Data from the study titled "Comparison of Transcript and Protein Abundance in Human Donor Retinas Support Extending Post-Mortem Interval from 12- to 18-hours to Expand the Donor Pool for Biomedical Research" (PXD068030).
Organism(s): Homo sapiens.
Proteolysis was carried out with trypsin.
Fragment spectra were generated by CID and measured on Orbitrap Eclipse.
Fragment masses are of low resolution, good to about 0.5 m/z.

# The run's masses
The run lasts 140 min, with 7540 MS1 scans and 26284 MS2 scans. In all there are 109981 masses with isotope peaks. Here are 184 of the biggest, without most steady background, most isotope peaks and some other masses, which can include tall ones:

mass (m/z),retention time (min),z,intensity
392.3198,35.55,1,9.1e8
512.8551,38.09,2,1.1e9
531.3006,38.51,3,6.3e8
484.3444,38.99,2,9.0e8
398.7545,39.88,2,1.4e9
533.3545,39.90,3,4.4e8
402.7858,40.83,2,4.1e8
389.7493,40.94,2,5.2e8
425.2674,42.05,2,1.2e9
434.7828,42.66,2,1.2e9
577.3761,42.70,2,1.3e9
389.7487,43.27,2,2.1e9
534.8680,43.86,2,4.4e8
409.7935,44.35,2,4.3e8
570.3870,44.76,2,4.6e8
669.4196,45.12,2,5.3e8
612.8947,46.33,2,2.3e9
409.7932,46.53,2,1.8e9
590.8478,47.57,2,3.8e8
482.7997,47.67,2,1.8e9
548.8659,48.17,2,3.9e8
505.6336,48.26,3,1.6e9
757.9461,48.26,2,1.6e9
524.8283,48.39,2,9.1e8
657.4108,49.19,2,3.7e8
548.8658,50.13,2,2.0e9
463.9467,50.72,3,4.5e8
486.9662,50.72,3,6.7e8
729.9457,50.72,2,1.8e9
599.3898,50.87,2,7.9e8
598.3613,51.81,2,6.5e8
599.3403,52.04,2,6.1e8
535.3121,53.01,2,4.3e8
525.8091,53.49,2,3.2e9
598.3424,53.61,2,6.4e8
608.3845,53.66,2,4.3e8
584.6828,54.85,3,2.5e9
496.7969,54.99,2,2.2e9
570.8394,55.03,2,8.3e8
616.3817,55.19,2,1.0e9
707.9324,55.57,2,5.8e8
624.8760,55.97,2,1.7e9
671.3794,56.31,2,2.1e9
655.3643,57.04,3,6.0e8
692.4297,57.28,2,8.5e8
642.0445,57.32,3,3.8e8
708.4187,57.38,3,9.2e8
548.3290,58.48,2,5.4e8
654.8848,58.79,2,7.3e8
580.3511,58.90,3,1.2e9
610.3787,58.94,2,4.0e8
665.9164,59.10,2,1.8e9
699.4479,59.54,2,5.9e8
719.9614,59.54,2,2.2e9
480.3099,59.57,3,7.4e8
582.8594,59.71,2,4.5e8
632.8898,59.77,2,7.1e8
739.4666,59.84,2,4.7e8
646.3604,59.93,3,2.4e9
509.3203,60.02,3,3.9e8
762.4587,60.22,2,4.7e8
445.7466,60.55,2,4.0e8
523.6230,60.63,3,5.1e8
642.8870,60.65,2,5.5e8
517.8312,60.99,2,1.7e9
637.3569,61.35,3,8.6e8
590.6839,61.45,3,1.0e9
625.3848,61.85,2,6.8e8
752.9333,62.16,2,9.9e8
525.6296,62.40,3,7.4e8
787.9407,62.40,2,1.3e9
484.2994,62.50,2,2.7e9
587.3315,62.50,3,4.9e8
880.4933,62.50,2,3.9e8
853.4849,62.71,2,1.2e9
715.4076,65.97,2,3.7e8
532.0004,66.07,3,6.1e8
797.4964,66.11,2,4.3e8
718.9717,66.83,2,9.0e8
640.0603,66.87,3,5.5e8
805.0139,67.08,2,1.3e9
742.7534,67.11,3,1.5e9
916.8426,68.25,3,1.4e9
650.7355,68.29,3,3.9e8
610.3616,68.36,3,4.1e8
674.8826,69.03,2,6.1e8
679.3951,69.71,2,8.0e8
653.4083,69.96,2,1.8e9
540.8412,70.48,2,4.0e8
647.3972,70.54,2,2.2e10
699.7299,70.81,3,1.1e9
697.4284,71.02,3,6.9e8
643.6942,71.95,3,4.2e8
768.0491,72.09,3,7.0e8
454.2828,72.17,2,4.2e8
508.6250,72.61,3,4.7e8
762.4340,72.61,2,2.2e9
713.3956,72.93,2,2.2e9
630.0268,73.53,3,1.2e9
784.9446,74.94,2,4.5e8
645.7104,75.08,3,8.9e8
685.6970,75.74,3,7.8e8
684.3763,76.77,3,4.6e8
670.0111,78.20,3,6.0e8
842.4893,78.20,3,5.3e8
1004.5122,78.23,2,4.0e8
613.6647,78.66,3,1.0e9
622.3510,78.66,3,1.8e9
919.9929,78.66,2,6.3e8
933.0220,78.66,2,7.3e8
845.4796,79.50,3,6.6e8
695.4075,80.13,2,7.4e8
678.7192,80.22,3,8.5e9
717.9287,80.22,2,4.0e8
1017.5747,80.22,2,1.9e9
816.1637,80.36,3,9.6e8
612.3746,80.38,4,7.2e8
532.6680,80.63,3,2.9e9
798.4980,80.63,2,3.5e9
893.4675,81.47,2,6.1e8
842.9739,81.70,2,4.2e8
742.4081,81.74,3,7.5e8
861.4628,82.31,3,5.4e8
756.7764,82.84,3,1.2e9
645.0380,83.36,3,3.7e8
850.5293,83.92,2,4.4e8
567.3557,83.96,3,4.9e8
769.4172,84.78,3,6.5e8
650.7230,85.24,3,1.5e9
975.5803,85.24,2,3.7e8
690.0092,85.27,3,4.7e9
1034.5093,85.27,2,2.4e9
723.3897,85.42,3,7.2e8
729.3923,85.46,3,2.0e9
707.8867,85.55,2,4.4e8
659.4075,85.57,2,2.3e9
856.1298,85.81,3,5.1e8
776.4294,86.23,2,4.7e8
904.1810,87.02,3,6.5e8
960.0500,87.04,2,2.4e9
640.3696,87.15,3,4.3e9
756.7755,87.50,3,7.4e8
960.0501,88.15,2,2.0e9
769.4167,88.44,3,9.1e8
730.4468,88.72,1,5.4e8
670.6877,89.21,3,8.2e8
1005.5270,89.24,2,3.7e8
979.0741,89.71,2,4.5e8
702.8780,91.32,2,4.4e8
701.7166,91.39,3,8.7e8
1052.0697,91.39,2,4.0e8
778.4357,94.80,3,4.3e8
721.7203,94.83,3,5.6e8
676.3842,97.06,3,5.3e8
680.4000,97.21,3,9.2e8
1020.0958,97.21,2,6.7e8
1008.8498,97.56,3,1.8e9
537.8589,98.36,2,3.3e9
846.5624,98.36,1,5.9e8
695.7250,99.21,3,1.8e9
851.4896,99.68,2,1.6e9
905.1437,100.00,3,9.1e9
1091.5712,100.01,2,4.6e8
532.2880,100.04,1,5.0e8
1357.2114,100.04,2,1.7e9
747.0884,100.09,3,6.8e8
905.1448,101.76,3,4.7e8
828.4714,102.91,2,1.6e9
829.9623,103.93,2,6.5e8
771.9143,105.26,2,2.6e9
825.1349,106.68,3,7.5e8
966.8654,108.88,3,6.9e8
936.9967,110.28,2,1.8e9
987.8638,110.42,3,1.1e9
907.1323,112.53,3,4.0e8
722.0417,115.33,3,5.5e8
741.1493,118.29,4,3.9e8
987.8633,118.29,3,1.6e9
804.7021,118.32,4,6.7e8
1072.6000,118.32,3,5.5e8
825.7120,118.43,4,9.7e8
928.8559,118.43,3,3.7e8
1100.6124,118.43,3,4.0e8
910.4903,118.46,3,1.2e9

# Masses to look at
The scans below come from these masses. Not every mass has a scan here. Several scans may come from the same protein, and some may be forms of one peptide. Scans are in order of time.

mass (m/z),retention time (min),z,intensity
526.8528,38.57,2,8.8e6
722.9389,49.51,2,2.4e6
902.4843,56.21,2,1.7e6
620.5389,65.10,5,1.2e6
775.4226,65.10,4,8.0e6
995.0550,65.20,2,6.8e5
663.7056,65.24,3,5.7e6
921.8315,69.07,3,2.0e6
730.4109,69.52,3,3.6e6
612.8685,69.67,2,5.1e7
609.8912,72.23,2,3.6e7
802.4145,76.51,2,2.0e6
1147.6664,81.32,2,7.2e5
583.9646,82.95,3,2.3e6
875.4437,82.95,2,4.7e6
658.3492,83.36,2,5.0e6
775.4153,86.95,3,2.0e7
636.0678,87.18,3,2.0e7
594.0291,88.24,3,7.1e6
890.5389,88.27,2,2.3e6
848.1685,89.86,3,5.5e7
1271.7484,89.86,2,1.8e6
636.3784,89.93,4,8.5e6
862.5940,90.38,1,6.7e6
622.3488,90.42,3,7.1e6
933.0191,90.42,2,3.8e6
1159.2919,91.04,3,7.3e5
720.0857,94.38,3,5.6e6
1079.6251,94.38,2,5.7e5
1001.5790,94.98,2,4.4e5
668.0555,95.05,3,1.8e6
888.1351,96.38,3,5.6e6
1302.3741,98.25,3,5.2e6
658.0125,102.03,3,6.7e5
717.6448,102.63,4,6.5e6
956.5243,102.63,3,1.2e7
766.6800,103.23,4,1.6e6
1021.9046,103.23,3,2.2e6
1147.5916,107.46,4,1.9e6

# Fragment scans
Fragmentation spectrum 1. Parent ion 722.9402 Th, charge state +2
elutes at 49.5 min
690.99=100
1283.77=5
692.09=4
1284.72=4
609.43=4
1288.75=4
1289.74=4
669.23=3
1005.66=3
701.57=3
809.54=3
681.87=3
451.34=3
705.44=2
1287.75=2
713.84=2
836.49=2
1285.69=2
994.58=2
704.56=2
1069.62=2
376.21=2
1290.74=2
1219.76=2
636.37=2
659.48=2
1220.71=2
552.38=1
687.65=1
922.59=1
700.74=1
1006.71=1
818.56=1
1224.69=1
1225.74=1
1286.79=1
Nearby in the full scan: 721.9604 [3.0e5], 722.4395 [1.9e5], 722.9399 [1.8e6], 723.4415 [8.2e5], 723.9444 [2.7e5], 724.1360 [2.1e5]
Ion assignments: 451.34 = y1 +K[TMTpro]; 552.38 = y2 +T; 609.43 = y3 +G; 809.54 = y5 +SL; 636.37 = b3 +[TMTpro]-AM[Oxidation]L; 836.49 = b5 +SL; 994.58 = b7 +GT
Putative IDs:
  [TMTpro]-AM[Oxidation]LSLGTK[TMTpro] (prob. 90%)
Source protein: Alpha-1-antitrypsin (SERPINA1, P01009) (or a close relative)

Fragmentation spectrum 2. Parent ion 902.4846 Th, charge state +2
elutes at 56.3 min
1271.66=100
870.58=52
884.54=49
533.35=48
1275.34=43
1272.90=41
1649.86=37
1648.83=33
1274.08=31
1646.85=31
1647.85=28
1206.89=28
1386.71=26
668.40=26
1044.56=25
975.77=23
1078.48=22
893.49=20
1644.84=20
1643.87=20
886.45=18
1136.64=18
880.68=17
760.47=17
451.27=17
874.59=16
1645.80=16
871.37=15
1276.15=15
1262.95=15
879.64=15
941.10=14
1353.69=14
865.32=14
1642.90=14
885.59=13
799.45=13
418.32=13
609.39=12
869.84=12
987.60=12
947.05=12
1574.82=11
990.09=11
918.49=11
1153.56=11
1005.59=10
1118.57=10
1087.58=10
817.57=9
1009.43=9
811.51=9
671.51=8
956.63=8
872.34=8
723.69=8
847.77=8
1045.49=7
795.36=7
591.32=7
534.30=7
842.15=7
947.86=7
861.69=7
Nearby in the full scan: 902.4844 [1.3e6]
Ion assignments: none
Putative IDs: not identified

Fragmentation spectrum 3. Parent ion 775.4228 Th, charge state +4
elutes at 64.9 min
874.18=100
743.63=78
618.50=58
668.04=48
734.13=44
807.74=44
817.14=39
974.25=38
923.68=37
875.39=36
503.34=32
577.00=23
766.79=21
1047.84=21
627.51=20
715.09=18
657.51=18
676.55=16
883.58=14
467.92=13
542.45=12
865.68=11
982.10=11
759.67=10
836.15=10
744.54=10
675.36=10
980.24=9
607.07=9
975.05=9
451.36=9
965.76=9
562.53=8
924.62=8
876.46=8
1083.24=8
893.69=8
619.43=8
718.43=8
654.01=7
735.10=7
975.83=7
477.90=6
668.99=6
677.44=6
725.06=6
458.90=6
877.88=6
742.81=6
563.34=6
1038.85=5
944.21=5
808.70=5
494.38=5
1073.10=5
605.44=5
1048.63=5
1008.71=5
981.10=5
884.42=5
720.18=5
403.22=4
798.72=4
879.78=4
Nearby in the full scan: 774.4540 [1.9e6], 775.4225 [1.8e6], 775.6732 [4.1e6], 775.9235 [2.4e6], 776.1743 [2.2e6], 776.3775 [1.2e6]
Ion assignments: 451.36 = y1 +K[TMTpro]; 883.58 = y2 +K[TMTpro]; 477.90 = y3^2+ +A; 542.45 = y4^2+ +E; 607.07 = y5^2+ +E; 657.51 = y6^2+ +T; 715.09 = y7^2+ +D; 743.63 = y8^2+ +G; 817.14 = y9^2+ +F; 874.18 = y10^2+ +N; 923.68 = y11^2+ +V; 974.25 = y12^2+ +T; 1047.84 = y13^2+ +F; 1083.24 = y14^2+ +A; 718.43 = b3 +[TMTpro]-LYH; 467.92 = b5^2+ +SE; 503.34 = b6^2+ +A; 577.00 = b7^2+ +F; 627.51 = b8^2+ +T; 734.13 = b10^2+ +VN; 807.74 = b11^2+ +F; 836.15 = b12^2+ +G; 893.69 = b13^2+ +D; 944.21 = b14^2+ +T; 1008.71 = b15^2+ +E; 1073.10 = b16^2+ +E; 668.04 = b9-H2O^2+; 865.68 = y2-H2O or y10-NH3^2+; 884.42 = y2 iso1
Putative IDs:
  [TMTpro]-LYHSEAFTVNFGDTEEAK[TMTpro]K[TMTpro] (prob. 99%)
Source protein: Alpha-1-antitrypsin (SERPINA1, P01009)

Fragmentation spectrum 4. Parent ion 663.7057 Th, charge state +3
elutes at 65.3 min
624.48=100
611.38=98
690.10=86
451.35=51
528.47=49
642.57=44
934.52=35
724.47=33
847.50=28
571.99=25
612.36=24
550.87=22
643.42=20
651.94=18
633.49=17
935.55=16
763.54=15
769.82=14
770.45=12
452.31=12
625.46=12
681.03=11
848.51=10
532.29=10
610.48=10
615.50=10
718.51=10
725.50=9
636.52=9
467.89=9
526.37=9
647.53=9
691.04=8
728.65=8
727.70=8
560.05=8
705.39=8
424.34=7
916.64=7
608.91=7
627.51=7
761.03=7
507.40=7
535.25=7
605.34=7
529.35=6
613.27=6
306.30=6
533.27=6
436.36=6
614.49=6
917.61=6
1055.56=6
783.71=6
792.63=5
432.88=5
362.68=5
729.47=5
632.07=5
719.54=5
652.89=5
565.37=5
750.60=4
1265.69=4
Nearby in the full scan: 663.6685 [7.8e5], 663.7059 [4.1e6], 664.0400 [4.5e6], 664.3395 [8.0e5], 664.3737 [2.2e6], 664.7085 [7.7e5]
Ion assignments: 451.35 = y1 +K[TMTpro]; 611.38 = y2 +C[Carbamidomethyl]; 306.30 = y2^2+; 724.47 = y3 +L; 362.68 = y3^2+; 436.36 = y4^2+ +F; 1055.56 = y6 +PS; 528.47 = y6^2+; 571.99 = y7^2+ +S; 636.52 = y8^2+ +E; 605.34 = b3 +[TMTpro]-QAT; 718.51 = b4 +L; 847.50 = b5 +E; 934.52 = b6 +S; 467.89 = b6^2+; 560.05 = b8^2+ +PS; 1265.69 = b9 +F; 633.49 = b9^2+; 690.10 = b10^2+ +L; 627.51 = y8-H2O^2+; 507.40 = b7-H2O^2+; 550.87 = b8-H2O^2+; 624.48 = b9-H2O^2+; 681.03 = b10-H2O^2+; 761.03 = b11-H2O^2+; 452.31 = y1 iso1; 612.36 = y2 iso1; 719.54 = b4 iso1; 725.50 = y3 iso1; 848.51 = b5 iso1; 935.55 = b6 iso1
Putative IDs:
  [TMTpro]-QATLESPSFLC[Carbamidomethyl]K[TMTpro] (prob. 99%)
Source protein: Guanylate cyclase soluble subunit alpha-2 (GUCY1A2, P33402)

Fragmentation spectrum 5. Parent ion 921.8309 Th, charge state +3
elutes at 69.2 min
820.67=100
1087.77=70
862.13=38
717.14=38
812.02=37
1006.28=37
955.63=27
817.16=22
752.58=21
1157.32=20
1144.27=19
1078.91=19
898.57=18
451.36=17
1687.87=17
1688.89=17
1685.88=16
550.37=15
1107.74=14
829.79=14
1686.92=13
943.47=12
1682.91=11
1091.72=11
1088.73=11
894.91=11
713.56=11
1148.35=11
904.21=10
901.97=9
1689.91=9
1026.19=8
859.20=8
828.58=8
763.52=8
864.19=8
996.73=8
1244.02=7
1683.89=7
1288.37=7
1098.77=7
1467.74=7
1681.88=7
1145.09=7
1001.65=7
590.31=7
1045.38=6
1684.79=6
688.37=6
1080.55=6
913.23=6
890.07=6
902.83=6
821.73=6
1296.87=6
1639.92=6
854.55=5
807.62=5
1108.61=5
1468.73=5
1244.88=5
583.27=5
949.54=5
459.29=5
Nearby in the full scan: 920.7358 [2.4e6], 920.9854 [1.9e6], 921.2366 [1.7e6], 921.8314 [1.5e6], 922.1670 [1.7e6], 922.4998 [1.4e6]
Ion assignments: 451.36 = y1 +K[TMTpro]; 550.37 = y2 +V; 713.56 = y3 +Y; 828.58 = y4 +D; 943.47 = y5 +D; 688.37 = y6^2+ +K[TMTpro]; 717.14 = y7^2+ +G; 752.58 = y8^2+ +A; 817.16 = y9^2+ +E; 898.57 = y10^2+ +Y; 955.63 = y11^2+ +N; 1006.28 = y12^2+ +T; 1087.77 = y13^2+ +Y; 1144.27 = y14^2+ +I; 1244.02 = y16^2+ +SL; 829.79 = y16^3+; 590.31 = b5; 854.55 = b7 +YT; 1026.19 = b15^2+; 1107.74 = b16^2+ +Y; 1157.32 = b17^2+ +V; 459.29 = b4-H2O; 901.97 = b13-H2O^2+; 1098.77 = b16-H2O^2+; 1148.35 = b17-H2O^2+
Putative IDs:
  YISLIYTNYEAGK[TMTpro]DDYVK[TMTpro] (prob. 99%)
Source protein: Glutathione S-transferase P (GSTP1, P09211)

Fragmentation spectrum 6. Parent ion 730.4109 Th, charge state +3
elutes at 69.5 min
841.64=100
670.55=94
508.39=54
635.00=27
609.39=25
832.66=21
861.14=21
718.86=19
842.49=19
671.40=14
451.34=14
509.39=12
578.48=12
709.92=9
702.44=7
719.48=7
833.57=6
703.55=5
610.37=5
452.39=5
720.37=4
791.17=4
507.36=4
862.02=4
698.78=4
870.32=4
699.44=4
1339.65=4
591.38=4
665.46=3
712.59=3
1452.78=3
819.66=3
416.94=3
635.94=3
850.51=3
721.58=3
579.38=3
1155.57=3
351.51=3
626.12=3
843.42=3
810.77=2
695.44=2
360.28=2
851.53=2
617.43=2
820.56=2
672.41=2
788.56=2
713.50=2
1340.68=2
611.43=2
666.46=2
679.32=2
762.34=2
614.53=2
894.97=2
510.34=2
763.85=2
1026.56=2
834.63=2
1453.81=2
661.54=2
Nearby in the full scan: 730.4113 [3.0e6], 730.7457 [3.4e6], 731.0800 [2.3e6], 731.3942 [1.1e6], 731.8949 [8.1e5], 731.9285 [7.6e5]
Ion assignments: 451.34 = y1 +K[TMTpro]; 508.39 = y2 +G; 609.39 = y3 +T; 850.51 = y5 +LQ; 665.46 = b3 +[TMTpro]-C[Carbamidomethyl]LS; 1026.56 = b6 +PTY; 1155.57 = b7 +E; 635.00 = b8^2+ +L; 1339.65 = b9 +A; 670.55 = b9^2+; 1452.78 = b10 +L; 791.17 = b11^2+ +Q; 841.64 = b12^2+ +T; 591.38 = y3-H2O; 719.48 = y4-H2O; 861.14 = b13-H2O^2+; 578.48 = b7^2+ or b2; 832.66 = b12-H2O^2+ or y5-H2O; 452.39 = y1 iso1; 509.39 = y2 iso1; 610.37 = y3 iso1; 666.46 = b3 iso1; 1340.68 = b9 iso1; 1453.81 = b10 iso1
Putative IDs:
  [TMTpro]-C[Carbamidomethyl]LSPTYELALQTGK[TMTpro] (prob. 99%)
Source protein: ATP-dependent RNA helicase DDX19A (DDX19A, Q9NUU7) (or a close relative)

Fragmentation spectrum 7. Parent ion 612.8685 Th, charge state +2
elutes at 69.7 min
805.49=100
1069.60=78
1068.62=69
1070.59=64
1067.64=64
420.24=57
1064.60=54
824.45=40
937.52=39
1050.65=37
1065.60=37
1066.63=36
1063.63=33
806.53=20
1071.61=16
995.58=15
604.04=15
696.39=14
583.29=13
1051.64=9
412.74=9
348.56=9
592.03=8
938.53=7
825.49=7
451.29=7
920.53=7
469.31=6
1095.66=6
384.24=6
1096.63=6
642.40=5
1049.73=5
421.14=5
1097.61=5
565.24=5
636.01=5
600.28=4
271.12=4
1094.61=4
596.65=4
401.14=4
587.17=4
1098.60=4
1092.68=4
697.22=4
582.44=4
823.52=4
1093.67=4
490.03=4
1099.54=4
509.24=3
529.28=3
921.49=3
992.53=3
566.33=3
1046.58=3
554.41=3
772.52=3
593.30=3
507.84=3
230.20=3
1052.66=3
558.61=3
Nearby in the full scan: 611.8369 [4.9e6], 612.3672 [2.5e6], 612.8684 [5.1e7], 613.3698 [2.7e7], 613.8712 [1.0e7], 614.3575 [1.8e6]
Ion assignments: 401.14 = y3 +LLR; 529.28 = y4 +Q; 642.40 = y5 +L; 805.49 = y6 +Y; 420.24 = b1 +[TMTpro]-D; 583.29 = b2 +Y; 696.39 = b3 +L; 824.45 = b4 +Q; 937.52 = b5 +L; 1050.65 = b6 +L; 271.12 = y2-NH3; 384.24 = y3-NH3; 565.24 = b2-H2O; 920.53 = b5-NH3; 604.04 = parent-H2O^2+; 421.14 = b1 iso1; 697.22 = b3 iso1; 806.53 = y6 iso1; 825.49 = b4 iso1; 921.49 = b5-NH3 iso1; 938.53 = b5 iso1; 1051.64 = b6 iso1
Putative IDs:
  [TMTpro]-DYLQLLR (prob. 99%)
Source protein: SLC35A4 upstream open reading frame protein (SLC35A4, L0R6Q1)

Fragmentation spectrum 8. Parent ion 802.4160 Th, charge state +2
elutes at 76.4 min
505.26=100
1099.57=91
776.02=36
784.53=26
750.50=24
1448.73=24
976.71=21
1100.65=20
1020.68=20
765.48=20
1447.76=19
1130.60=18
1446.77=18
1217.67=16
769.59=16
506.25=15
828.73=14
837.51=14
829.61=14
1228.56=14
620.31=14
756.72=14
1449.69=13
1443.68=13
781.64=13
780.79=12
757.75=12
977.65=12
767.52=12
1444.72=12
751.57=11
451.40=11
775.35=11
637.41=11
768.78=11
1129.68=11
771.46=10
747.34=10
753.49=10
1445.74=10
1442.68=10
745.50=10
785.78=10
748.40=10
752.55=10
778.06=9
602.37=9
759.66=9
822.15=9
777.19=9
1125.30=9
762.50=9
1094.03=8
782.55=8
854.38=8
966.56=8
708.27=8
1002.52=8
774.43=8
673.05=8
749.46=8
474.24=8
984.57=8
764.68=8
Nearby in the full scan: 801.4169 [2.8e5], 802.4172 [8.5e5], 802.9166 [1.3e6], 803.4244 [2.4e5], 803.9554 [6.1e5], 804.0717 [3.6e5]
Ion assignments: 505.26 = y4; 620.31 = y5 +N[Deamidated]; 854.38 = y7 +SF; 1228.56 = y11; 637.41 = b4; 750.50 = b5 +I; 837.51 = b6 +S; 984.57 = b7 +F; 1099.57 = b8 +N[Deamidated]; 966.56 = b7-H2O; 506.25 = y4 iso1; 751.57 = b5 iso1; 1100.65 = b8 iso1
Putative IDs:
  [TMTpro]-AGGFISFN[Deamidated]GSWR (prob. 99%)
Source protein: Protein phosphatase 1L (PPM1L, Q5SGD2)

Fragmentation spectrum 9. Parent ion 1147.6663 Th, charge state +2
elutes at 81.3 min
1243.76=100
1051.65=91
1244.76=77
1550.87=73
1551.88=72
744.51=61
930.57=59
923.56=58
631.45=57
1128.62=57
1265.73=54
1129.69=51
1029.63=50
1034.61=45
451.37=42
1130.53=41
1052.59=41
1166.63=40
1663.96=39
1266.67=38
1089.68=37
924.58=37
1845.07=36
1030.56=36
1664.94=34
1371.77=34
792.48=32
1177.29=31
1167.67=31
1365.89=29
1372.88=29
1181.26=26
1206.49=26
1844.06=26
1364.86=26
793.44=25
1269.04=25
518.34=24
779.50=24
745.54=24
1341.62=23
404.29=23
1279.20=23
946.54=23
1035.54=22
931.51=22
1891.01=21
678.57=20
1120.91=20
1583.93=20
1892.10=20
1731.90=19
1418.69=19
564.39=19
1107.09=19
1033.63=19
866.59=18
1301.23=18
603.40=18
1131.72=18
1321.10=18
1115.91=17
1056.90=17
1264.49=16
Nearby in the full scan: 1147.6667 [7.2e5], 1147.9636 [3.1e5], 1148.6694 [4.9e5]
Ion assignments: 451.37 = y1 +K[TMTpro]; 564.39 = y2 +L; 678.57 = y3 +N; 779.50 = y4 +T; 866.59 = y5 +S; 923.56 = y6 +G; 1051.65 = y7 +Q; 1166.63 = y8 +D; 1265.73 = y9 +V; 1364.86 = y10 +V; 1550.87 = y12 +GE; 1663.96 = y13 +I; 1891.01 = y15 +NI; 404.29 = b1 +[TMTpro]-V; 518.34 = b2 +N; 631.45 = b3 +I; 744.51 = b4 +I; 930.57 = b6 +GE; 1029.63 = b7 +V; 1128.62 = b8 +V; 1243.76 = b9 +D; 1371.77 = b10 +Q; 1844.06 = b15; 1033.63 = y7-H2O; 1034.61 = y7-NH3; 603.40 = a3; 745.54 = b4 iso1; 924.58 = y6 iso1; 931.51 = b6 iso1; 1030.56 = b7 iso1; 1035.54 = y7-NH3 iso1; 1052.59 = y7 iso1; 1129.69 = b8 iso1; 1167.67 = y8 iso1; 1244.76 = b9 iso1; 1266.67 = y9 iso1; 1372.88 = b10 iso1; 1551.88 = y12 iso1; 1664.94 = y13 iso1; 1845.07 = b15 iso1; 1892.10 = y15 iso1
Putative IDs:
  [TMTpro]-VNIIGEVVDQGSTNLK[TMTpro] (prob. 99%)
Source protein: Gamma-adducin (ADD3, Q9UEY8)

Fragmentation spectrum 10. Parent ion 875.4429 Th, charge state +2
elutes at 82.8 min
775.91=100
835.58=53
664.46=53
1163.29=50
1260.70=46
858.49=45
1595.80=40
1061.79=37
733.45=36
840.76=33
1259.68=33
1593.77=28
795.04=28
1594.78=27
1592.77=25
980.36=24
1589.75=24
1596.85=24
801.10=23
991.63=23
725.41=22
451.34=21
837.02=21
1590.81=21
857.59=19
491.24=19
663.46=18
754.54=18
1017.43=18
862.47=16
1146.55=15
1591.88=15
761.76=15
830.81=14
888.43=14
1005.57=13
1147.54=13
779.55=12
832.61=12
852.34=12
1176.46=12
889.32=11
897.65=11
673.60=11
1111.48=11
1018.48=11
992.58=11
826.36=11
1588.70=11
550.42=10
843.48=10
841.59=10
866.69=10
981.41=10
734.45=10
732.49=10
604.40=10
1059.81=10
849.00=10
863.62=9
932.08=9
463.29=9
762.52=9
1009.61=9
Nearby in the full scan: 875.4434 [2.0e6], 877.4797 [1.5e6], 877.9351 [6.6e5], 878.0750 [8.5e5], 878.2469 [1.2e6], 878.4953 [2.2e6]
Ion assignments: 888.43 = y7; 1017.43 = y8 +E; 1146.55 = y9 +E; 1259.68 = y10 +L; 491.24 = b1 +[TMTpro]-W; 604.40 = b2 +L; 733.45 = b3 +E; 862.47 = b4 +E; 1009.61 = b5 +F; 991.63 = b5-H2O; 463.29 = a1; 866.69 = parent-H2O^2+; 734.45 = b3 iso1; 863.62 = b4 iso1; 992.58 = b5-H2O iso1; 1018.48 = y8 iso1; 1147.54 = y9 iso1
Putative IDs:
  [TMTpro]-WLEEFTSQYSR (prob. 90%)
Source protein: Ubiquitin carboxyl-terminal hydrolase 30 (USP30, Q70CQ3)

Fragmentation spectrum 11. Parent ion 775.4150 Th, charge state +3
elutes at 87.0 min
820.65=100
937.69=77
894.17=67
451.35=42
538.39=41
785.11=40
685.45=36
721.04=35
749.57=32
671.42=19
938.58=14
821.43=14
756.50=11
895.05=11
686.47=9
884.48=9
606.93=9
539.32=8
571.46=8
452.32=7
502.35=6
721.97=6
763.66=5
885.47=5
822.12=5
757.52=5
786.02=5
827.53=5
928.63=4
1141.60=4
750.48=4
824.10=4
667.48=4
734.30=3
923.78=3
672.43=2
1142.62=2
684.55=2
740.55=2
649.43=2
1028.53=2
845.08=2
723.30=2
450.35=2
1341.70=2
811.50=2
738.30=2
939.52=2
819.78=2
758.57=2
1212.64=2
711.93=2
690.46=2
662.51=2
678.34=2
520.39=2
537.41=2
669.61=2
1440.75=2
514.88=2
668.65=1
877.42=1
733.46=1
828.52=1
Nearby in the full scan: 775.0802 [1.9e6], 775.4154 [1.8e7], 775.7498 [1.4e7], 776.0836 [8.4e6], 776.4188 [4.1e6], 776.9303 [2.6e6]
Ion assignments: 451.35 = y1 +K[TMTpro]; 538.39 = y2 +S; 685.45 = y3 +F; 756.50 = y4 +A; 827.53 = y5 +A; 884.48 = y6 +G; 1028.53 = b7; 1141.60 = b8 +I; 571.46 = b8^2+; 1212.64 = b9 +A; 606.93 = b9^2+; 1341.70 = b10 +E; 671.42 = b10^2+; 1440.75 = b11 +V; 721.04 = b11^2+; 749.57 = b12^2+ +G; 785.11 = b13^2+ +A; 820.65 = b14^2+ +A; 894.17 = b15^2+ +F; 937.69 = b16^2+ +S; 740.55 = b12-H2O^2+; 928.63 = b16-H2O^2+; 452.32 = y1 iso1; 539.32 = y2 iso1; 686.47 = y3 iso1; 757.52 = y4 iso1; 828.52 = y5 iso1; 885.47 = y6 iso1; 1142.62 = b8 iso1
Putative IDs:
  [TMTpro]-STTTSDMIAEVGAAFSK[TMTpro] (prob. 99%)
Source protein: ATP-dependent (S)-NAD(P)H-hydrate dehydratase (NAXD, Q8IW45)

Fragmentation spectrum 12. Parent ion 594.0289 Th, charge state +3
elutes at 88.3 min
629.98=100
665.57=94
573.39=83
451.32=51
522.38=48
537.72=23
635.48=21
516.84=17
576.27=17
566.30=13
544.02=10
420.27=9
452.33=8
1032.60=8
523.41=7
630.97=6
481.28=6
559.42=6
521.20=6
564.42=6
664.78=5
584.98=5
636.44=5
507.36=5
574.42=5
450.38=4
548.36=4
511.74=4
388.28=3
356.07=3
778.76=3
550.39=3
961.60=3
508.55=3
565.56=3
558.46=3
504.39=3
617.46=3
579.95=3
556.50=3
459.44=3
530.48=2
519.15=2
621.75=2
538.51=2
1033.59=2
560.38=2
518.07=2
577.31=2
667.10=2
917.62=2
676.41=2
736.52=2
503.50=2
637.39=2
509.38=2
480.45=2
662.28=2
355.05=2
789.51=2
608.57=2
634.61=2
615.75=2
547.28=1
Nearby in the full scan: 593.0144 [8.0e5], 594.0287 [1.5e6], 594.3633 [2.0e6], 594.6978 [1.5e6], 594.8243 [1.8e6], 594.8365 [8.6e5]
Ion assignments: 451.32 = y1 +K[TMTpro]; 522.38 = y2 +A; 635.48 = y3 +L; 459.44 = b5^2+; 1032.60 = b6 +D; 516.84 = b6^2+; 573.39 = b7^2+ +I; 629.98 = b8^2+ +L; 665.57 = b9^2+ +A; 504.39 = y2-H2O; 544.02 = y7-H2O^2+; 452.33 = y1 iso1; 523.41 = y2 iso1; 636.44 = y3 iso1; 1033.59 = b6 iso1
Putative IDs:
  [TMTpro]-LEELQDILAK[TMTpro] (prob. 99%)
Source protein: Triple functional domain protein (TRIO, O75962)

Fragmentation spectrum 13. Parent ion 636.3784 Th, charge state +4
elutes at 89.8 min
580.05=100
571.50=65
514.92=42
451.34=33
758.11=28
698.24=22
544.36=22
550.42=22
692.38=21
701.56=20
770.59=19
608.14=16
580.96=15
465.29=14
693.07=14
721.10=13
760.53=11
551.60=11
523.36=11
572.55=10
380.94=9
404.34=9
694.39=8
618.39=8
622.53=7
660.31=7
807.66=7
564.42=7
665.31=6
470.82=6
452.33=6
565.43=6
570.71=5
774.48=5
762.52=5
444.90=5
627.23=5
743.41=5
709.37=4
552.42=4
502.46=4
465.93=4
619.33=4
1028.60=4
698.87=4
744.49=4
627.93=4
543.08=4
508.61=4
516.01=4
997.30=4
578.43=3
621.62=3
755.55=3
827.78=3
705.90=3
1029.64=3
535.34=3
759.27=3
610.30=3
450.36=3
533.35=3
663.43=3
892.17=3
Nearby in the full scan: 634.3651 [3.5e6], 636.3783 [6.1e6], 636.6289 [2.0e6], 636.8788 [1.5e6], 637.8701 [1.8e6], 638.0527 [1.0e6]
Ion assignments: 451.34 = y1 +K[TMTpro]; 550.42 = y2 +V; 663.43 = y3 +I; 760.53 = y4 +P; 380.94 = y4^2+; 701.56 = y10^2+; 758.11 = y11^2+ +L; 807.66 = y12^2+ +V; 404.34 = b1 +[TMTpro]-V; 743.41 = b5; 465.29 = b6^2+ +W; 1028.60 = b7 +V; 514.92 = b7^2+; 571.50 = b8^2+ +L; 627.93 = b9^2+ +I; 692.38 = b10^2+ +E; 721.10 = b11^2+ +G; 770.59 = b12^2+ +V; 533.35 = y2-NH3; 544.36 = a3; 452.33 = y1 iso1; 1029.64 = b7 iso1
Putative IDs:
  [TMTpro]-VPAGNWVLIEGVDQPIVK[TMTpro] (prob. 99%)
Source protein: 116 kDa U5 small nuclear ribonucleoprotein component (EFTUD2, Q15029)

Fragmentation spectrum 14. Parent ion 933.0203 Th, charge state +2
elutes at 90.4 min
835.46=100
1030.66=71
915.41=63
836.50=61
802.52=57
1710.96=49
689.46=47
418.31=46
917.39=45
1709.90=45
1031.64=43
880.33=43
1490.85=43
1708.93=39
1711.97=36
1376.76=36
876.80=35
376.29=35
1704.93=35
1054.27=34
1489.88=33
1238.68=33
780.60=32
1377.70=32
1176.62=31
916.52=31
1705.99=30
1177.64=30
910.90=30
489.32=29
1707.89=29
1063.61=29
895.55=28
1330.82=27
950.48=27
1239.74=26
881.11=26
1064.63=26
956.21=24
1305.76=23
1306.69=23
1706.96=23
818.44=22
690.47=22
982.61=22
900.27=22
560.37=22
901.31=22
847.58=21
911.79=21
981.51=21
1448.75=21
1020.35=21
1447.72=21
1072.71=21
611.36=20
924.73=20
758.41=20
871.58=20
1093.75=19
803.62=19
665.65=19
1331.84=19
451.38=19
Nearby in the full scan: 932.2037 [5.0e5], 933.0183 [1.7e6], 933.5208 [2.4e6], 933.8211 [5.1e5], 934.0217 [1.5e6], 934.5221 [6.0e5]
Ion assignments: 835.46 = y8; 418.31 = y8^2+; 950.48 = y9 +D; 1063.61 = y10 +I; 1176.62 = y11 +L; 1305.76 = y12 +E; 1376.76 = y13 +A; 1489.88 = y14 +L; 376.29 = b1 +[TMTpro]-A; 489.32 = b2 +L; 560.37 = b3 +A; 689.46 = b4 +E; 802.52 = b5 +L; 1030.66 = b7 +ID; 818.44 = y8-NH3; 690.47 = b4 iso1; 803.62 = b5 iso1; 836.50 = y8 iso1; 1031.64 = b7 iso1; 1306.69 = y12 iso1; 1377.70 = y13 iso1
Putative IDs:
  [TMTpro]-ALAELIDNSLSATSR (prob. 99%)
Source protein: Structural maintenance of chromosomes flexible hinge domain-containing protein 1 (SMCHD1, A6NHR9)

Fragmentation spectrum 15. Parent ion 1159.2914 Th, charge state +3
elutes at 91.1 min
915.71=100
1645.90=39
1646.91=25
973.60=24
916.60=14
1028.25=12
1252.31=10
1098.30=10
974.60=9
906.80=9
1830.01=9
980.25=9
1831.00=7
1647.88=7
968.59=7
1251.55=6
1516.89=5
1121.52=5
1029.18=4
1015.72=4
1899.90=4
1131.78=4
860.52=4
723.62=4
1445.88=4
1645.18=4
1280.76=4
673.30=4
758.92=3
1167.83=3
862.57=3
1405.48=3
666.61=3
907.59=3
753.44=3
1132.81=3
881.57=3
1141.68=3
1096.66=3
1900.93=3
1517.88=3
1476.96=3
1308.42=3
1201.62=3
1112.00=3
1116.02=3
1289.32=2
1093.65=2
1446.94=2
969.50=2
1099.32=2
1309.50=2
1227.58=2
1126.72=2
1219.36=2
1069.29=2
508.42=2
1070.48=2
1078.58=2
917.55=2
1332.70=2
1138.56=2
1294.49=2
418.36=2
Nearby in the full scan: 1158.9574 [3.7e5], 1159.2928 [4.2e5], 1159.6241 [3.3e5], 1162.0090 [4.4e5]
Ion assignments: 508.42 = y2 +GK[TMTpro]; 753.44 = y5 +SGT; 881.57 = y6 +Q; 968.59 = y7 +S; 1096.66 = y8 +Q; 1280.76 = y10 +IA; 1830.01 = y15; 915.71 = y15^2+; 980.25 = y16^2+ +E; 1015.72 = y17^2+ +A; 1308.42 = y22^2+; 418.36 = b1 +[TMTpro]-I; 860.52 = b5; 973.60 = b6 +L; 1201.62 = b8 +PM; 1332.70 = b9 +M; 1445.88 = b10 +L; 1516.89 = b11 +A; 1645.90 = b12 +E; 1098.30 = b17^2+; 1405.48 = b23^2+; 1078.58 = y8-H2O; 906.80 = y15-H2O^2+; 969.50 = y7 iso1; 974.60 = b6 iso1; 1446.94 = b10 iso1; 1517.88 = b11 iso1; 1646.91 = b12 iso1; 1831.00 = y15 iso1
Putative IDs:
  [TMTpro]-IQENALPMMLAEPPQNLIAQSQSGTGK[TMTpro] as its M+1 isotope (prob. 85%)
Source protein: ATP-dependent RNA helicase DDX19A (DDX19A, Q9NUU7)

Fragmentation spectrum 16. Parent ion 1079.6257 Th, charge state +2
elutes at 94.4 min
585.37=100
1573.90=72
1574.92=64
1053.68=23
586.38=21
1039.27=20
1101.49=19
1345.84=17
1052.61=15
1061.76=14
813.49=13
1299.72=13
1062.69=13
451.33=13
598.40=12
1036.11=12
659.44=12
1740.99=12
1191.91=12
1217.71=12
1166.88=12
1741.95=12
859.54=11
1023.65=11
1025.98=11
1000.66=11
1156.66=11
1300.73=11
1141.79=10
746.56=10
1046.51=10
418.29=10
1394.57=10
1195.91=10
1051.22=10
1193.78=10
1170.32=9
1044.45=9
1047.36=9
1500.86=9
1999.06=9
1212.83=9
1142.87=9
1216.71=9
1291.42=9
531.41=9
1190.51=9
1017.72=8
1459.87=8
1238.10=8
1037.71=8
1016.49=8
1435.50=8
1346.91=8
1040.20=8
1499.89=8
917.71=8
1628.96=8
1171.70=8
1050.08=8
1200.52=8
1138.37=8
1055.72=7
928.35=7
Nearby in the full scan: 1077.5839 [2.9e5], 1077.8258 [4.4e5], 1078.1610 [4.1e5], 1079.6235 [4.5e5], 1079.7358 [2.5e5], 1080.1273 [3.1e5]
Ion assignments: 585.37 = y5; 813.49 = y7 +LD; 1299.72 = y12; 1499.89 = y14 +SL; 1740.99 = y16 +LQ; 418.29 = b1 +[TMTpro]-I; 531.41 = b2 +L; 659.44 = b3 +Q; 746.56 = b4 +S; 859.54 = b5 +L; 1017.72 = b7 +SA; 1216.71 = b9 +AQ; 1345.84 = b10 +E; 1573.90 = b12 +LD; 1052.61 = y9-H2O; 1000.66 = b7-NH3; 586.38 = y5 iso1; 1300.73 = y12 iso1; 1346.91 = b10 iso1; 1574.92 = b12 iso1; 1741.95 = y16 iso1
Putative IDs:
  [TMTpro]-ILQSLSAAQELDPLTVR (prob. 99%)
Source protein: Adenylyltransferase and sulfurtransferase MOCS3 (MOCS3, O95396)

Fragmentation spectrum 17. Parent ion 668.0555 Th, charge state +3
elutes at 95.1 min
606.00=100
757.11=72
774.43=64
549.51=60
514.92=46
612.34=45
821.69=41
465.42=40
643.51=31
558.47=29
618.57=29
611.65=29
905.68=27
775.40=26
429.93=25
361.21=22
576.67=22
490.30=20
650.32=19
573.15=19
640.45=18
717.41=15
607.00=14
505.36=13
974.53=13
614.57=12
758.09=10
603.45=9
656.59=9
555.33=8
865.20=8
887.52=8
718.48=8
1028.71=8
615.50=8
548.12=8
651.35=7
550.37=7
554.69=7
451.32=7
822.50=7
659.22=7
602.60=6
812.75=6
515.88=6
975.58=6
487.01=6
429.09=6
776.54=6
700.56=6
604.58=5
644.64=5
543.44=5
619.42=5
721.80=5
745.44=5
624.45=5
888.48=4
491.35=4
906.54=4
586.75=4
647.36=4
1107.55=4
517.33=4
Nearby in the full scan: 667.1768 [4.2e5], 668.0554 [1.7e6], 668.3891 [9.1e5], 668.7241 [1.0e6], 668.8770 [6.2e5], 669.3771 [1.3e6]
Ion assignments: 361.21 = y3 +SVR; 490.30 = y4 +E; 603.45 = y5 +L; 717.41 = y6 +N; 774.43 = y7 +G; 887.52 = y8 +L; 974.53 = y9 +S; 573.15 = y11^2+ +AV; 745.44 = b4; 429.93 = b5^2+ +L; 465.42 = b6^2+ +A; 1028.71 = b7 +V; 514.92 = b7^2+; 558.47 = b8^2+ +S; 643.51 = b10^2+ +LG; 757.11 = b12^2+ +NL; 821.69 = b13^2+ +E; 865.20 = b14^2+ +S; 549.51 = b8-H2O^2+; 606.00 = b9-H2O^2+; 905.68 = b15-H2O^2+; 491.35 = y4 iso1; 718.48 = y6 iso1; 775.40 = y7 iso1; 888.48 = y8 iso1; 975.58 = y9 iso1
Putative IDs:
  [TMTpro]-TPLELAVSLGNLESVR (prob. 99%)
Source protein: Ankyrin repeat domain-containing protein 13D (ANKRD13D, Q6ZTN6)

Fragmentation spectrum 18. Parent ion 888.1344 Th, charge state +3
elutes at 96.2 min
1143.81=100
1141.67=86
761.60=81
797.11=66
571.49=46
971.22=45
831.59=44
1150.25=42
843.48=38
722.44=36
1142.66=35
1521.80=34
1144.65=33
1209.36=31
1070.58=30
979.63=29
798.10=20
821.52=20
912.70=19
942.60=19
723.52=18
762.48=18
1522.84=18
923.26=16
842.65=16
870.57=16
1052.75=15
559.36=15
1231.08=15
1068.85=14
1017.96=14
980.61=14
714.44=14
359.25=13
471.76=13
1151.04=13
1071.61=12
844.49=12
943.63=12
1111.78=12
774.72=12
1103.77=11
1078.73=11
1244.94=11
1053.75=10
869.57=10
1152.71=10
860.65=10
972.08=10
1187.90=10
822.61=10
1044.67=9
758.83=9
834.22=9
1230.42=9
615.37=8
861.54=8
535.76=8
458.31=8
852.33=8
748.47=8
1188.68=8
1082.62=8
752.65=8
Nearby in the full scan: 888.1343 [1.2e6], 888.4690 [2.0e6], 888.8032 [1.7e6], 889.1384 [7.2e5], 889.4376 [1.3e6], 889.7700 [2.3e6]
Ion assignments: 359.25 = y3 +LAR; 458.31 = y4 +V; 559.36 = y5 +T; 722.44 = y6 +Y; 821.52 = y7 +V; 979.63 = y9 +SA; 1078.73 = y10 +V; 1521.80 = y14; 761.60 = y14^2+; 797.11 = y15^2+ +A; 615.37 = b2 +[TMTpro]-YF; 714.44 = b3 +V; 843.48 = b4 +E; 942.60 = b5 +V; 1070.58 = b6 +Q; 1141.67 = b7 +A; 571.49 = b7^2+; 842.65 = b12^2+; 971.22 = b15^2+ +SAV; 1052.75 = b16^2+ +Y; 1152.71 = b18^2+ +TV; 1209.36 = b19^2+ +L; 1244.94 = b20^2+ +A; 752.65 = y14-H2O^2+; 912.70 = b14-H2O^2+; 1143.81 = b18-H2O^2+; 723.52 = y6 iso1; 822.61 = y7 iso1; 844.49 = b4 iso1; 943.63 = b5 iso1; 980.61 = y9 iso1; 1071.61 = b6 iso1; 1142.66 = b7 iso1; 1522.84 = y14 iso1
Putative IDs:
  [TMTpro]-YFVEVQAPADC[Carbamidomethyl]VSAVYTVLAR (prob. 99%)
Source protein: 116 kDa U5 small nuclear ribonucleoprotein component (EFTUD2, Q15029)

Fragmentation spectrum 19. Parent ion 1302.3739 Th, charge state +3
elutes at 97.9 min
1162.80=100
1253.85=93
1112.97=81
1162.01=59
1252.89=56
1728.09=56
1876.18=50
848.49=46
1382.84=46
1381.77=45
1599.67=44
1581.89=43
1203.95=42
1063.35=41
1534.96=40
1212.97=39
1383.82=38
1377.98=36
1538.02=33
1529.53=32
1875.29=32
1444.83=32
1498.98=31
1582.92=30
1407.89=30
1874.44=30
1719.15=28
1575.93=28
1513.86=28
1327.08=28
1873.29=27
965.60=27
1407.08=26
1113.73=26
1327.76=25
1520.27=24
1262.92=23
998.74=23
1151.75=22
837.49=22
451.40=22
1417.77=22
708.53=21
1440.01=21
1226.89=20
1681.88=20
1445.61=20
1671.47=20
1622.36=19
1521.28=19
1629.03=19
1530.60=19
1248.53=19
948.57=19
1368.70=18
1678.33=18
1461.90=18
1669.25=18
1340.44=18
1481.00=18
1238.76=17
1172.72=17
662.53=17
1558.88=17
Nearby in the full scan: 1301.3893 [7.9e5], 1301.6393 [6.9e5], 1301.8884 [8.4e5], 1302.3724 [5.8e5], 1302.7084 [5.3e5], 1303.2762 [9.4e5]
Ion assignments: 451.40 = y1 +K[TMTpro]; 708.53 = y4 +GSL; 837.49 = y5 +E; 965.60 = y6 +Q; 1151.75 = y7 +W; 1252.89 = y8 +T; 1381.77 = y9 +E; 1481.00 = y10 +V; 1581.89 = y11 +T; 1529.53 = y21^2+; 1622.36 = y23^2+ +AD; 662.53 = b3 +[TMTpro]-MLL; 848.49 = b5 +AD; 1063.35 = b13^2+; 1112.97 = b14^2+ +V; 1162.80 = b15^2+ +V; 1212.97 = b16^2+ +T; 1262.92 = b17^2+ +V; 1327.08 = b18^2+ +E; 1377.98 = b19^2+ +T; 1534.96 = b21^2+ +WQ; 1599.67 = b22^2+ +E; 1671.47 = b24^2+ +GS; 1728.09 = b25^2+ +L; 1226.89 = y16-H2O^2+; 1417.77 = b10-H2O; 1253.85 = b17-H2O^2+; 1368.70 = b19-H2O^2+; 1461.90 = b20-H2O^2+; 1719.15 = b25-H2O^2+; 948.57 = y6-NH3 or a6; 1382.84 = y9 iso1; 1582.92 = y11 iso1
Putative IDs:
  [TMTpro]-MLLADQGQ[Deamidated]SWK[TMTpro]EEVVTVETWQEGSLK[TMTpro] (prob. 40%)
  [TMTpro]-MLLADQ[Deamidated]GQSWK[TMTpro]EEVVTVETWQEGSLK[TMTpro] (prob. 30%)
Localization is not certain.
Source protein: Glutathione S-transferase P (GSTP1, P09211), if the peptide is right

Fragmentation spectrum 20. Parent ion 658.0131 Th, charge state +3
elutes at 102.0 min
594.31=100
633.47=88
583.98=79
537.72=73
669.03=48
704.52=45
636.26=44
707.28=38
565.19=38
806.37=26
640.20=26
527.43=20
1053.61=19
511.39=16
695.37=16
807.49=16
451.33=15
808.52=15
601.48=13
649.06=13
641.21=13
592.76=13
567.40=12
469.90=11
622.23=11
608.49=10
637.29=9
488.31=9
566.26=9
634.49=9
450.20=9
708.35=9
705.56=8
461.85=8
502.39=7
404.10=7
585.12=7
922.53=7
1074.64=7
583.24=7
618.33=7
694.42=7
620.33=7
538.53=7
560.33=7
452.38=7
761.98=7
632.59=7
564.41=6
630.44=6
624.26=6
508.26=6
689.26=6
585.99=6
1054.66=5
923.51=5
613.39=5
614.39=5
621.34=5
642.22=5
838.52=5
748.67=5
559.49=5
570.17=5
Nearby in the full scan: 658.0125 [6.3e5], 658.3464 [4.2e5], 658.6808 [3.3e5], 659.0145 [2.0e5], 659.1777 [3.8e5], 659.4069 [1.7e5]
Ion assignments: 450.20 = y3 +DC[Carbamidomethyl]R; 565.19 = y4 +D; 636.26 = y5 +A; 707.28 = y6 +A; 806.37 = y7 +V; 583.24 = y10^2+ +MDI; 640.20 = y11^2+ +L; 694.42 = b3 +[TMTpro]-YIL; 469.90 = b5^2+ +LM; 1053.61 = b6 +D; 527.43 = b6^2+; 583.98 = b7^2+ +I; 633.47 = b8^2+ +V; 669.03 = b9^2+ +A; 704.52 = b10^2+ +A; 761.98 = b11^2+ +D; 618.33 = y5-H2O; 689.26 = y6-H2O; 451.33 = y8-H2O^2+; 695.37 = b10-H2O^2+; 566.26 = y4 iso1; 637.29 = y5 iso1; 708.35 = y6 iso1; 1054.66 = b6 iso1
Putative IDs:
  [TMTpro]-YILLMDIVAADDC[Carbamidomethyl]R (prob. 99%)
Source protein: T-box transcription factor TBX2 (TBX2, Q13207)

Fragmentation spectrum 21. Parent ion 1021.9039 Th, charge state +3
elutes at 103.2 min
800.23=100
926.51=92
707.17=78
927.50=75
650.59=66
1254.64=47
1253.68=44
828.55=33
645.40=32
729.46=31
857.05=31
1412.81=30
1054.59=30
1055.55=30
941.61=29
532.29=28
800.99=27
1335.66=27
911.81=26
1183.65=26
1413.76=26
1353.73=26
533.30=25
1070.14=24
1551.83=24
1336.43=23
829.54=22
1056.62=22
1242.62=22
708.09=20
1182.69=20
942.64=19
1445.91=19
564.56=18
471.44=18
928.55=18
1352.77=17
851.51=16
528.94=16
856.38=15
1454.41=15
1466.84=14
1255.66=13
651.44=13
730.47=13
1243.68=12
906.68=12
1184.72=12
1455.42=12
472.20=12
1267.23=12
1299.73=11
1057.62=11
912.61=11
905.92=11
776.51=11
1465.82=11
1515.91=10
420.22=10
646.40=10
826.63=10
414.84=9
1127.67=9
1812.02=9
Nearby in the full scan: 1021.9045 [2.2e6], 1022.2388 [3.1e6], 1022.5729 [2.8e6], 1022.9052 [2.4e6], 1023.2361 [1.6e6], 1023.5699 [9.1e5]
Ion assignments: 532.29 = y4; 645.40 = y5 +I; 926.51 = y8 +PAL; 1054.59 = y9 +Q; 1182.69 = y10 +Q; 1253.68 = y11 +A; 1352.77 = y12 +V; 1465.82 = y13 +L; 826.63 = y14^2+ +W; 911.81 = y16^2+ +GL; 420.22 = b1 +[TMTpro]-D; 729.46 = b4 +IPV; 828.55 = b5 +V; 941.61 = b6 +I; 471.44 = b6^2+; 528.94 = b7^2+ +D; 1127.67 = b8 +A; 1242.62 = b9 +D; 1299.73 = b10 +G; 650.59 = b10^2+; 1412.81 = b11 +L; 707.17 = b11^2+; 800.23 = b12^2+ +W; 856.38 = b13^2+ +L; 905.92 = b14^2+ +V; 1335.66 = b22^2+ or y12-NH3; 646.40 = y5 iso1; 730.47 = b4 iso1; 942.64 = b6 iso1; 1243.68 = b9 iso1; 1413.76 = b11 iso1
Putative IDs:
  [TMTpro]-DIPVVIDADGLWLVAQQPALIHGYR (prob. 99%)
Source protein: ATP-dependent (S)-NAD(P)H-hydrate dehydratase (NAXD, Q8IW45)

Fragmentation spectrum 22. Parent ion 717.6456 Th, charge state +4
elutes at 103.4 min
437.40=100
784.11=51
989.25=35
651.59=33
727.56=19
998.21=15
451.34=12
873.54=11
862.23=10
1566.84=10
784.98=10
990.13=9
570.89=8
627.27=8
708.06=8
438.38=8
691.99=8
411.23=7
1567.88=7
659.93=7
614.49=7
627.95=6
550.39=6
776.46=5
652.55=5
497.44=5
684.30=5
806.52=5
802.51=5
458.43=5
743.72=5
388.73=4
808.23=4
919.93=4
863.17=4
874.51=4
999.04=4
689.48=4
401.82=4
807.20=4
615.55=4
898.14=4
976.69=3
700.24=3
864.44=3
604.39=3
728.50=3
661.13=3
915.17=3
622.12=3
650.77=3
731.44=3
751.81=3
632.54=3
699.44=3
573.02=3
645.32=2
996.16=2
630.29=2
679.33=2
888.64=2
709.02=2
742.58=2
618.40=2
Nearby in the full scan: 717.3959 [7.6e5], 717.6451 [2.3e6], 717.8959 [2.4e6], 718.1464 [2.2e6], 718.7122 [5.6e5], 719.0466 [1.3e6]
Ion assignments: 451.34 = y1 +K[TMTpro]; 550.39 = y2 +V; 776.46 = y4 +PE; 388.73 = y4^2+; 873.54 = y5 +P; 437.40 = y5^2+; 651.59 = y9^2+; 708.06 = y10^2+ +I; 864.44 = y13^2+ +LEA; 570.89 = b9^2+; 627.27 = b10^2+ +L; 691.99 = b11^2+ +E; 727.56 = b12^2+ +A; 1566.84 = b13 +I; 784.11 = b13^2+; 898.14 = b15^2+ +PM; 998.21 = b17^2+ +SI; 645.32 = b4-H2O; 989.25 = b17-H2O^2+; 874.51 = y5 iso1; 1567.88 = b13 iso1
Putative IDs:
  [TMTpro]-GTEAAGAMFLEAIPMSIPPEVK[TMTpro] (prob. 99%)
Source protein: Alpha-1-antitrypsin (SERPINA1, P01009)

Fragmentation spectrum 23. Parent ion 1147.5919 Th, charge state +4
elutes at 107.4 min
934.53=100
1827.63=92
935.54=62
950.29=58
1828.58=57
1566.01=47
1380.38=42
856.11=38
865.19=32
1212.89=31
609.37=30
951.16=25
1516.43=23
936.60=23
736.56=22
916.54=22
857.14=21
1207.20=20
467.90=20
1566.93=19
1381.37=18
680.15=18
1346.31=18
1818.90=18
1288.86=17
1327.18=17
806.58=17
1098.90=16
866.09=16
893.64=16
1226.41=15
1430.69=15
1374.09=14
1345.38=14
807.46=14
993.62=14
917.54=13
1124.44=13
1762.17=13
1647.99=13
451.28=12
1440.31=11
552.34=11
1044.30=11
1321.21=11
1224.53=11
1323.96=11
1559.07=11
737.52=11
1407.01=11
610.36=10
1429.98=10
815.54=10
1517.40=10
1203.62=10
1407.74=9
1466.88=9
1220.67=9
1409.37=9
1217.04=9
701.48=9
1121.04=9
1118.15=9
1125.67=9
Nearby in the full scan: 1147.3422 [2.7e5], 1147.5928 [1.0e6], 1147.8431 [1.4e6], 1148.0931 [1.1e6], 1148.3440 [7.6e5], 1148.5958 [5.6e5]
Ion assignments: 451.28 = y1 +K[TMTpro]; 552.34 = y2 +T; 609.37 = y3 +G; 934.53 = y6 +PEV; 467.90 = y6^2+; 1345.38 = y22^2+; 1430.69 = y24^2+ +GI; 1559.07 = y27^2+ +GTV; 856.11 = b4; 736.56 = b10^2+; 815.54 = b12^2+ +GT; 865.19 = b13^2+ +V; 893.64 = b14^2+ +G; 950.29 = b15^2+ +I; 993.62 = b16^2+ +S; 1124.44 = b18^2+ +N[Deamidated]F; 1224.53 = b20^2+ +AQ; 1288.86 = b21^2+ +E; 1323.96 = b22^2+ +A; 1380.38 = b23^2+ +L; 1409.37 = b24^2+ +G; 1466.88 = b25^2+ +D; 1516.43 = b26^2+ +V; 1566.01 = b27^2+ +V; 1827.63 = y14 or b31^2+; 610.36 = y3 iso1; 857.14 = b4 iso1; 935.54 = y6 iso1
Putative IDs:
  [TMTpro]-HEWVTTENGIGTVGISN[Deamidated]FAQEALGDVVYC[Carbamidomethyl]SLPEVGTK[TMTpro] (prob. 40%)
  [TMTpro]-HEWVTTEN[Deamidated]GIGTVGISNFAQEALGDVVYC[Carbamidomethyl]SLPEVGTK[TMTpro] (prob. 35%)
  [TMTpro]-HEWVTTENGIGTVGISNFAQEALGDVVYC[Carbamidomethyl]SLPEVGTK[TMTpro] as its M+1 isotope (prob. 10%)
  [TMTpro]-HEWVTTENGIGTVGISNFAQ[Deamidated]EALGDVVYC[Carbamidomethyl]SLPEVGTK[TMTpro] (prob. 5%)
Source protein: Glycine cleavage system H protein, mitochondrial (GCSH, P23434)

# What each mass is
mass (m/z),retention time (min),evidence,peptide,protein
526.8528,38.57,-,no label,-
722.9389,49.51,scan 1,[TMTpro]-AM[Oxidation]LSLGTK[TMTpro],SERPINA1 (or a close relative)
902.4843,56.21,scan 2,no label,-
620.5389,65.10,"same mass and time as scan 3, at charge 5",[TMTpro]-LYHSEAFTVNFGDTEEAK[TMTpro]K[TMTpro],SERPINA1
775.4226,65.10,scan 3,[TMTpro]-LYHSEAFTVNFGDTEEAK[TMTpro]K[TMTpro],SERPINA1
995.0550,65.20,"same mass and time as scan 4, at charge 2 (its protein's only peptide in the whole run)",[TMTpro]-QATLESPSFLC[Carbamidomethyl]K[TMTpro],GUCY1A2 (rests on one peptide)
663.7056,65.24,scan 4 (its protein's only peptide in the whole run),[TMTpro]-QATLESPSFLC[Carbamidomethyl]K[TMTpro],GUCY1A2 (rests on one peptide)
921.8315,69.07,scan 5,YISLIYTNYEAGK[TMTpro]DDYVK[TMTpro],GSTP1
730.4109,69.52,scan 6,[TMTpro]-C[Carbamidomethyl]LSPTYELALQTGK[TMTpro],DDX19A (or a close relative)
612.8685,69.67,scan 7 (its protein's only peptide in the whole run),[TMTpro]-DYLQLLR,SLC35A4 (rests on one peptide)
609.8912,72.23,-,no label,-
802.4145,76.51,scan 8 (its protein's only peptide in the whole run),[TMTpro]-AGGFISFN[Deamidated]GSWR,PPM1L (rests on one peptide)
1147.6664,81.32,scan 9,[TMTpro]-VNIIGEVVDQGSTNLK[TMTpro],ADD3
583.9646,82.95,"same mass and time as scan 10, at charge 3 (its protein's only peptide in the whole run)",[TMTpro]-WLEEFTSQYSR,USP30 (rests on one peptide)
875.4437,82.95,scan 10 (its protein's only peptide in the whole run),[TMTpro]-WLEEFTSQYSR,USP30 (rests on one peptide)
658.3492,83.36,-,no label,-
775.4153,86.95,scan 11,[TMTpro]-STTTSDMIAEVGAAFSK[TMTpro],NAXD
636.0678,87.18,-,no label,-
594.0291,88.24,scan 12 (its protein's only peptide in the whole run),[TMTpro]-LEELQDILAK[TMTpro],TRIO (rests on one peptide)
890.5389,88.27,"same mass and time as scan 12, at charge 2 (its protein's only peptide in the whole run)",[TMTpro]-LEELQDILAK[TMTpro],TRIO (rests on one peptide)
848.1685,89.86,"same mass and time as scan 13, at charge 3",[TMTpro]-VPAGNWVLIEGVDQPIVK[TMTpro],EFTUD2
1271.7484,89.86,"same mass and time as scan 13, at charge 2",[TMTpro]-VPAGNWVLIEGVDQPIVK[TMTpro],EFTUD2
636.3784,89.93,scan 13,[TMTpro]-VPAGNWVLIEGVDQPIVK[TMTpro],EFTUD2
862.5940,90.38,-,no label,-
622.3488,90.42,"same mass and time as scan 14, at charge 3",[TMTpro]-ALAELIDNSLSATSR,SMCHD1
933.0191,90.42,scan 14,[TMTpro]-ALAELIDNSLSATSR,SMCHD1
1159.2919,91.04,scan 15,[TMTpro]-IQENALPMMLAEPPQNLIAQSQSGTGK[TMTpro] as its M+1 isotope,DDX19A
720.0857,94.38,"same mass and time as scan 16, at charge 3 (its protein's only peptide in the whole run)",[TMTpro]-ILQSLSAAQELDPLTVR,MOCS3 (rests on one peptide)
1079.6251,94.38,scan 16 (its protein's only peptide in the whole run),[TMTpro]-ILQSLSAAQELDPLTVR,MOCS3 (rests on one peptide)
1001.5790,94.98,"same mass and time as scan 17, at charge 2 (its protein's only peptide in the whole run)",[TMTpro]-TPLELAVSLGNLESVR,ANKRD13D (rests on one peptide)
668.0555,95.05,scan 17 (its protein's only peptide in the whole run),[TMTpro]-TPLELAVSLGNLESVR,ANKRD13D (rests on one peptide)
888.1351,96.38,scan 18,[TMTpro]-YFVEVQAPADC[Carbamidomethyl]VSAVYTVLAR,EFTUD2
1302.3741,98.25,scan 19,[TMTpro]-MLLADQGQ[Deamidated]SWK[TMTpro]EEVVTVETWQEGSLK[TMTpro] (only a guess),"GSTP1, if the peptide is right"
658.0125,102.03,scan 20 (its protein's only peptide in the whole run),[TMTpro]-YILLMDIVAADDC[Carbamidomethyl]R,TBX2 (rests on one peptide)
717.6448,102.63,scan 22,[TMTpro]-GTEAAGAMFLEAIPMSIPPEVK[TMTpro],SERPINA1
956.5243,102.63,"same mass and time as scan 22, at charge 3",[TMTpro]-GTEAAGAMFLEAIPMSIPPEVK[TMTpro],SERPINA1
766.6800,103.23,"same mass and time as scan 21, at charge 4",[TMTpro]-DIPVVIDADGLWLVAQQPALIHGYR,NAXD
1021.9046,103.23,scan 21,[TMTpro]-DIPVVIDADGLWLVAQQPALIHGYR,NAXD
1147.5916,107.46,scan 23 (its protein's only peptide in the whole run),[TMTpro]-HEWVTTENGIGTVGISN[Deamidated]FAQEALGDVVYC[Carbamidomethyl]SLPEVGTK[TMTpro] (modification uncertain),GCSH (rests on one peptide)

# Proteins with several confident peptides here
- Scans 1, 3 and 22: 3 peptides of Alpha-1-antitrypsin (SERPINA1, P01009). These scans cover residues 86-93, 161-179 and 368-389 of its 418 residues. 1 of the peptides could also come from a close relative.
- Scans 6 and 15: 2 peptides of ATP-dependent RNA helicase DDX19A (DDX19A, Q9NUU7). These scans cover residues 117-143 and 166-179 of its 478 residues. 1 of the peptides could also come from a close relative.
- Scans 11 and 21: 2 peptides of ATP-dependent (S)-NAD(P)H-hydrate dehydratase (NAXD, Q8IW45). These scans cover residues 175-199 and 327-343 of its 347 residues.
- Scans 13 and 18: 2 peptides of 116 kDa U5 small nuclear ribonucleoprotein component (EFTUD2, Q15029). These scans cover residues 544-561 and 832-852 of its 972 residues.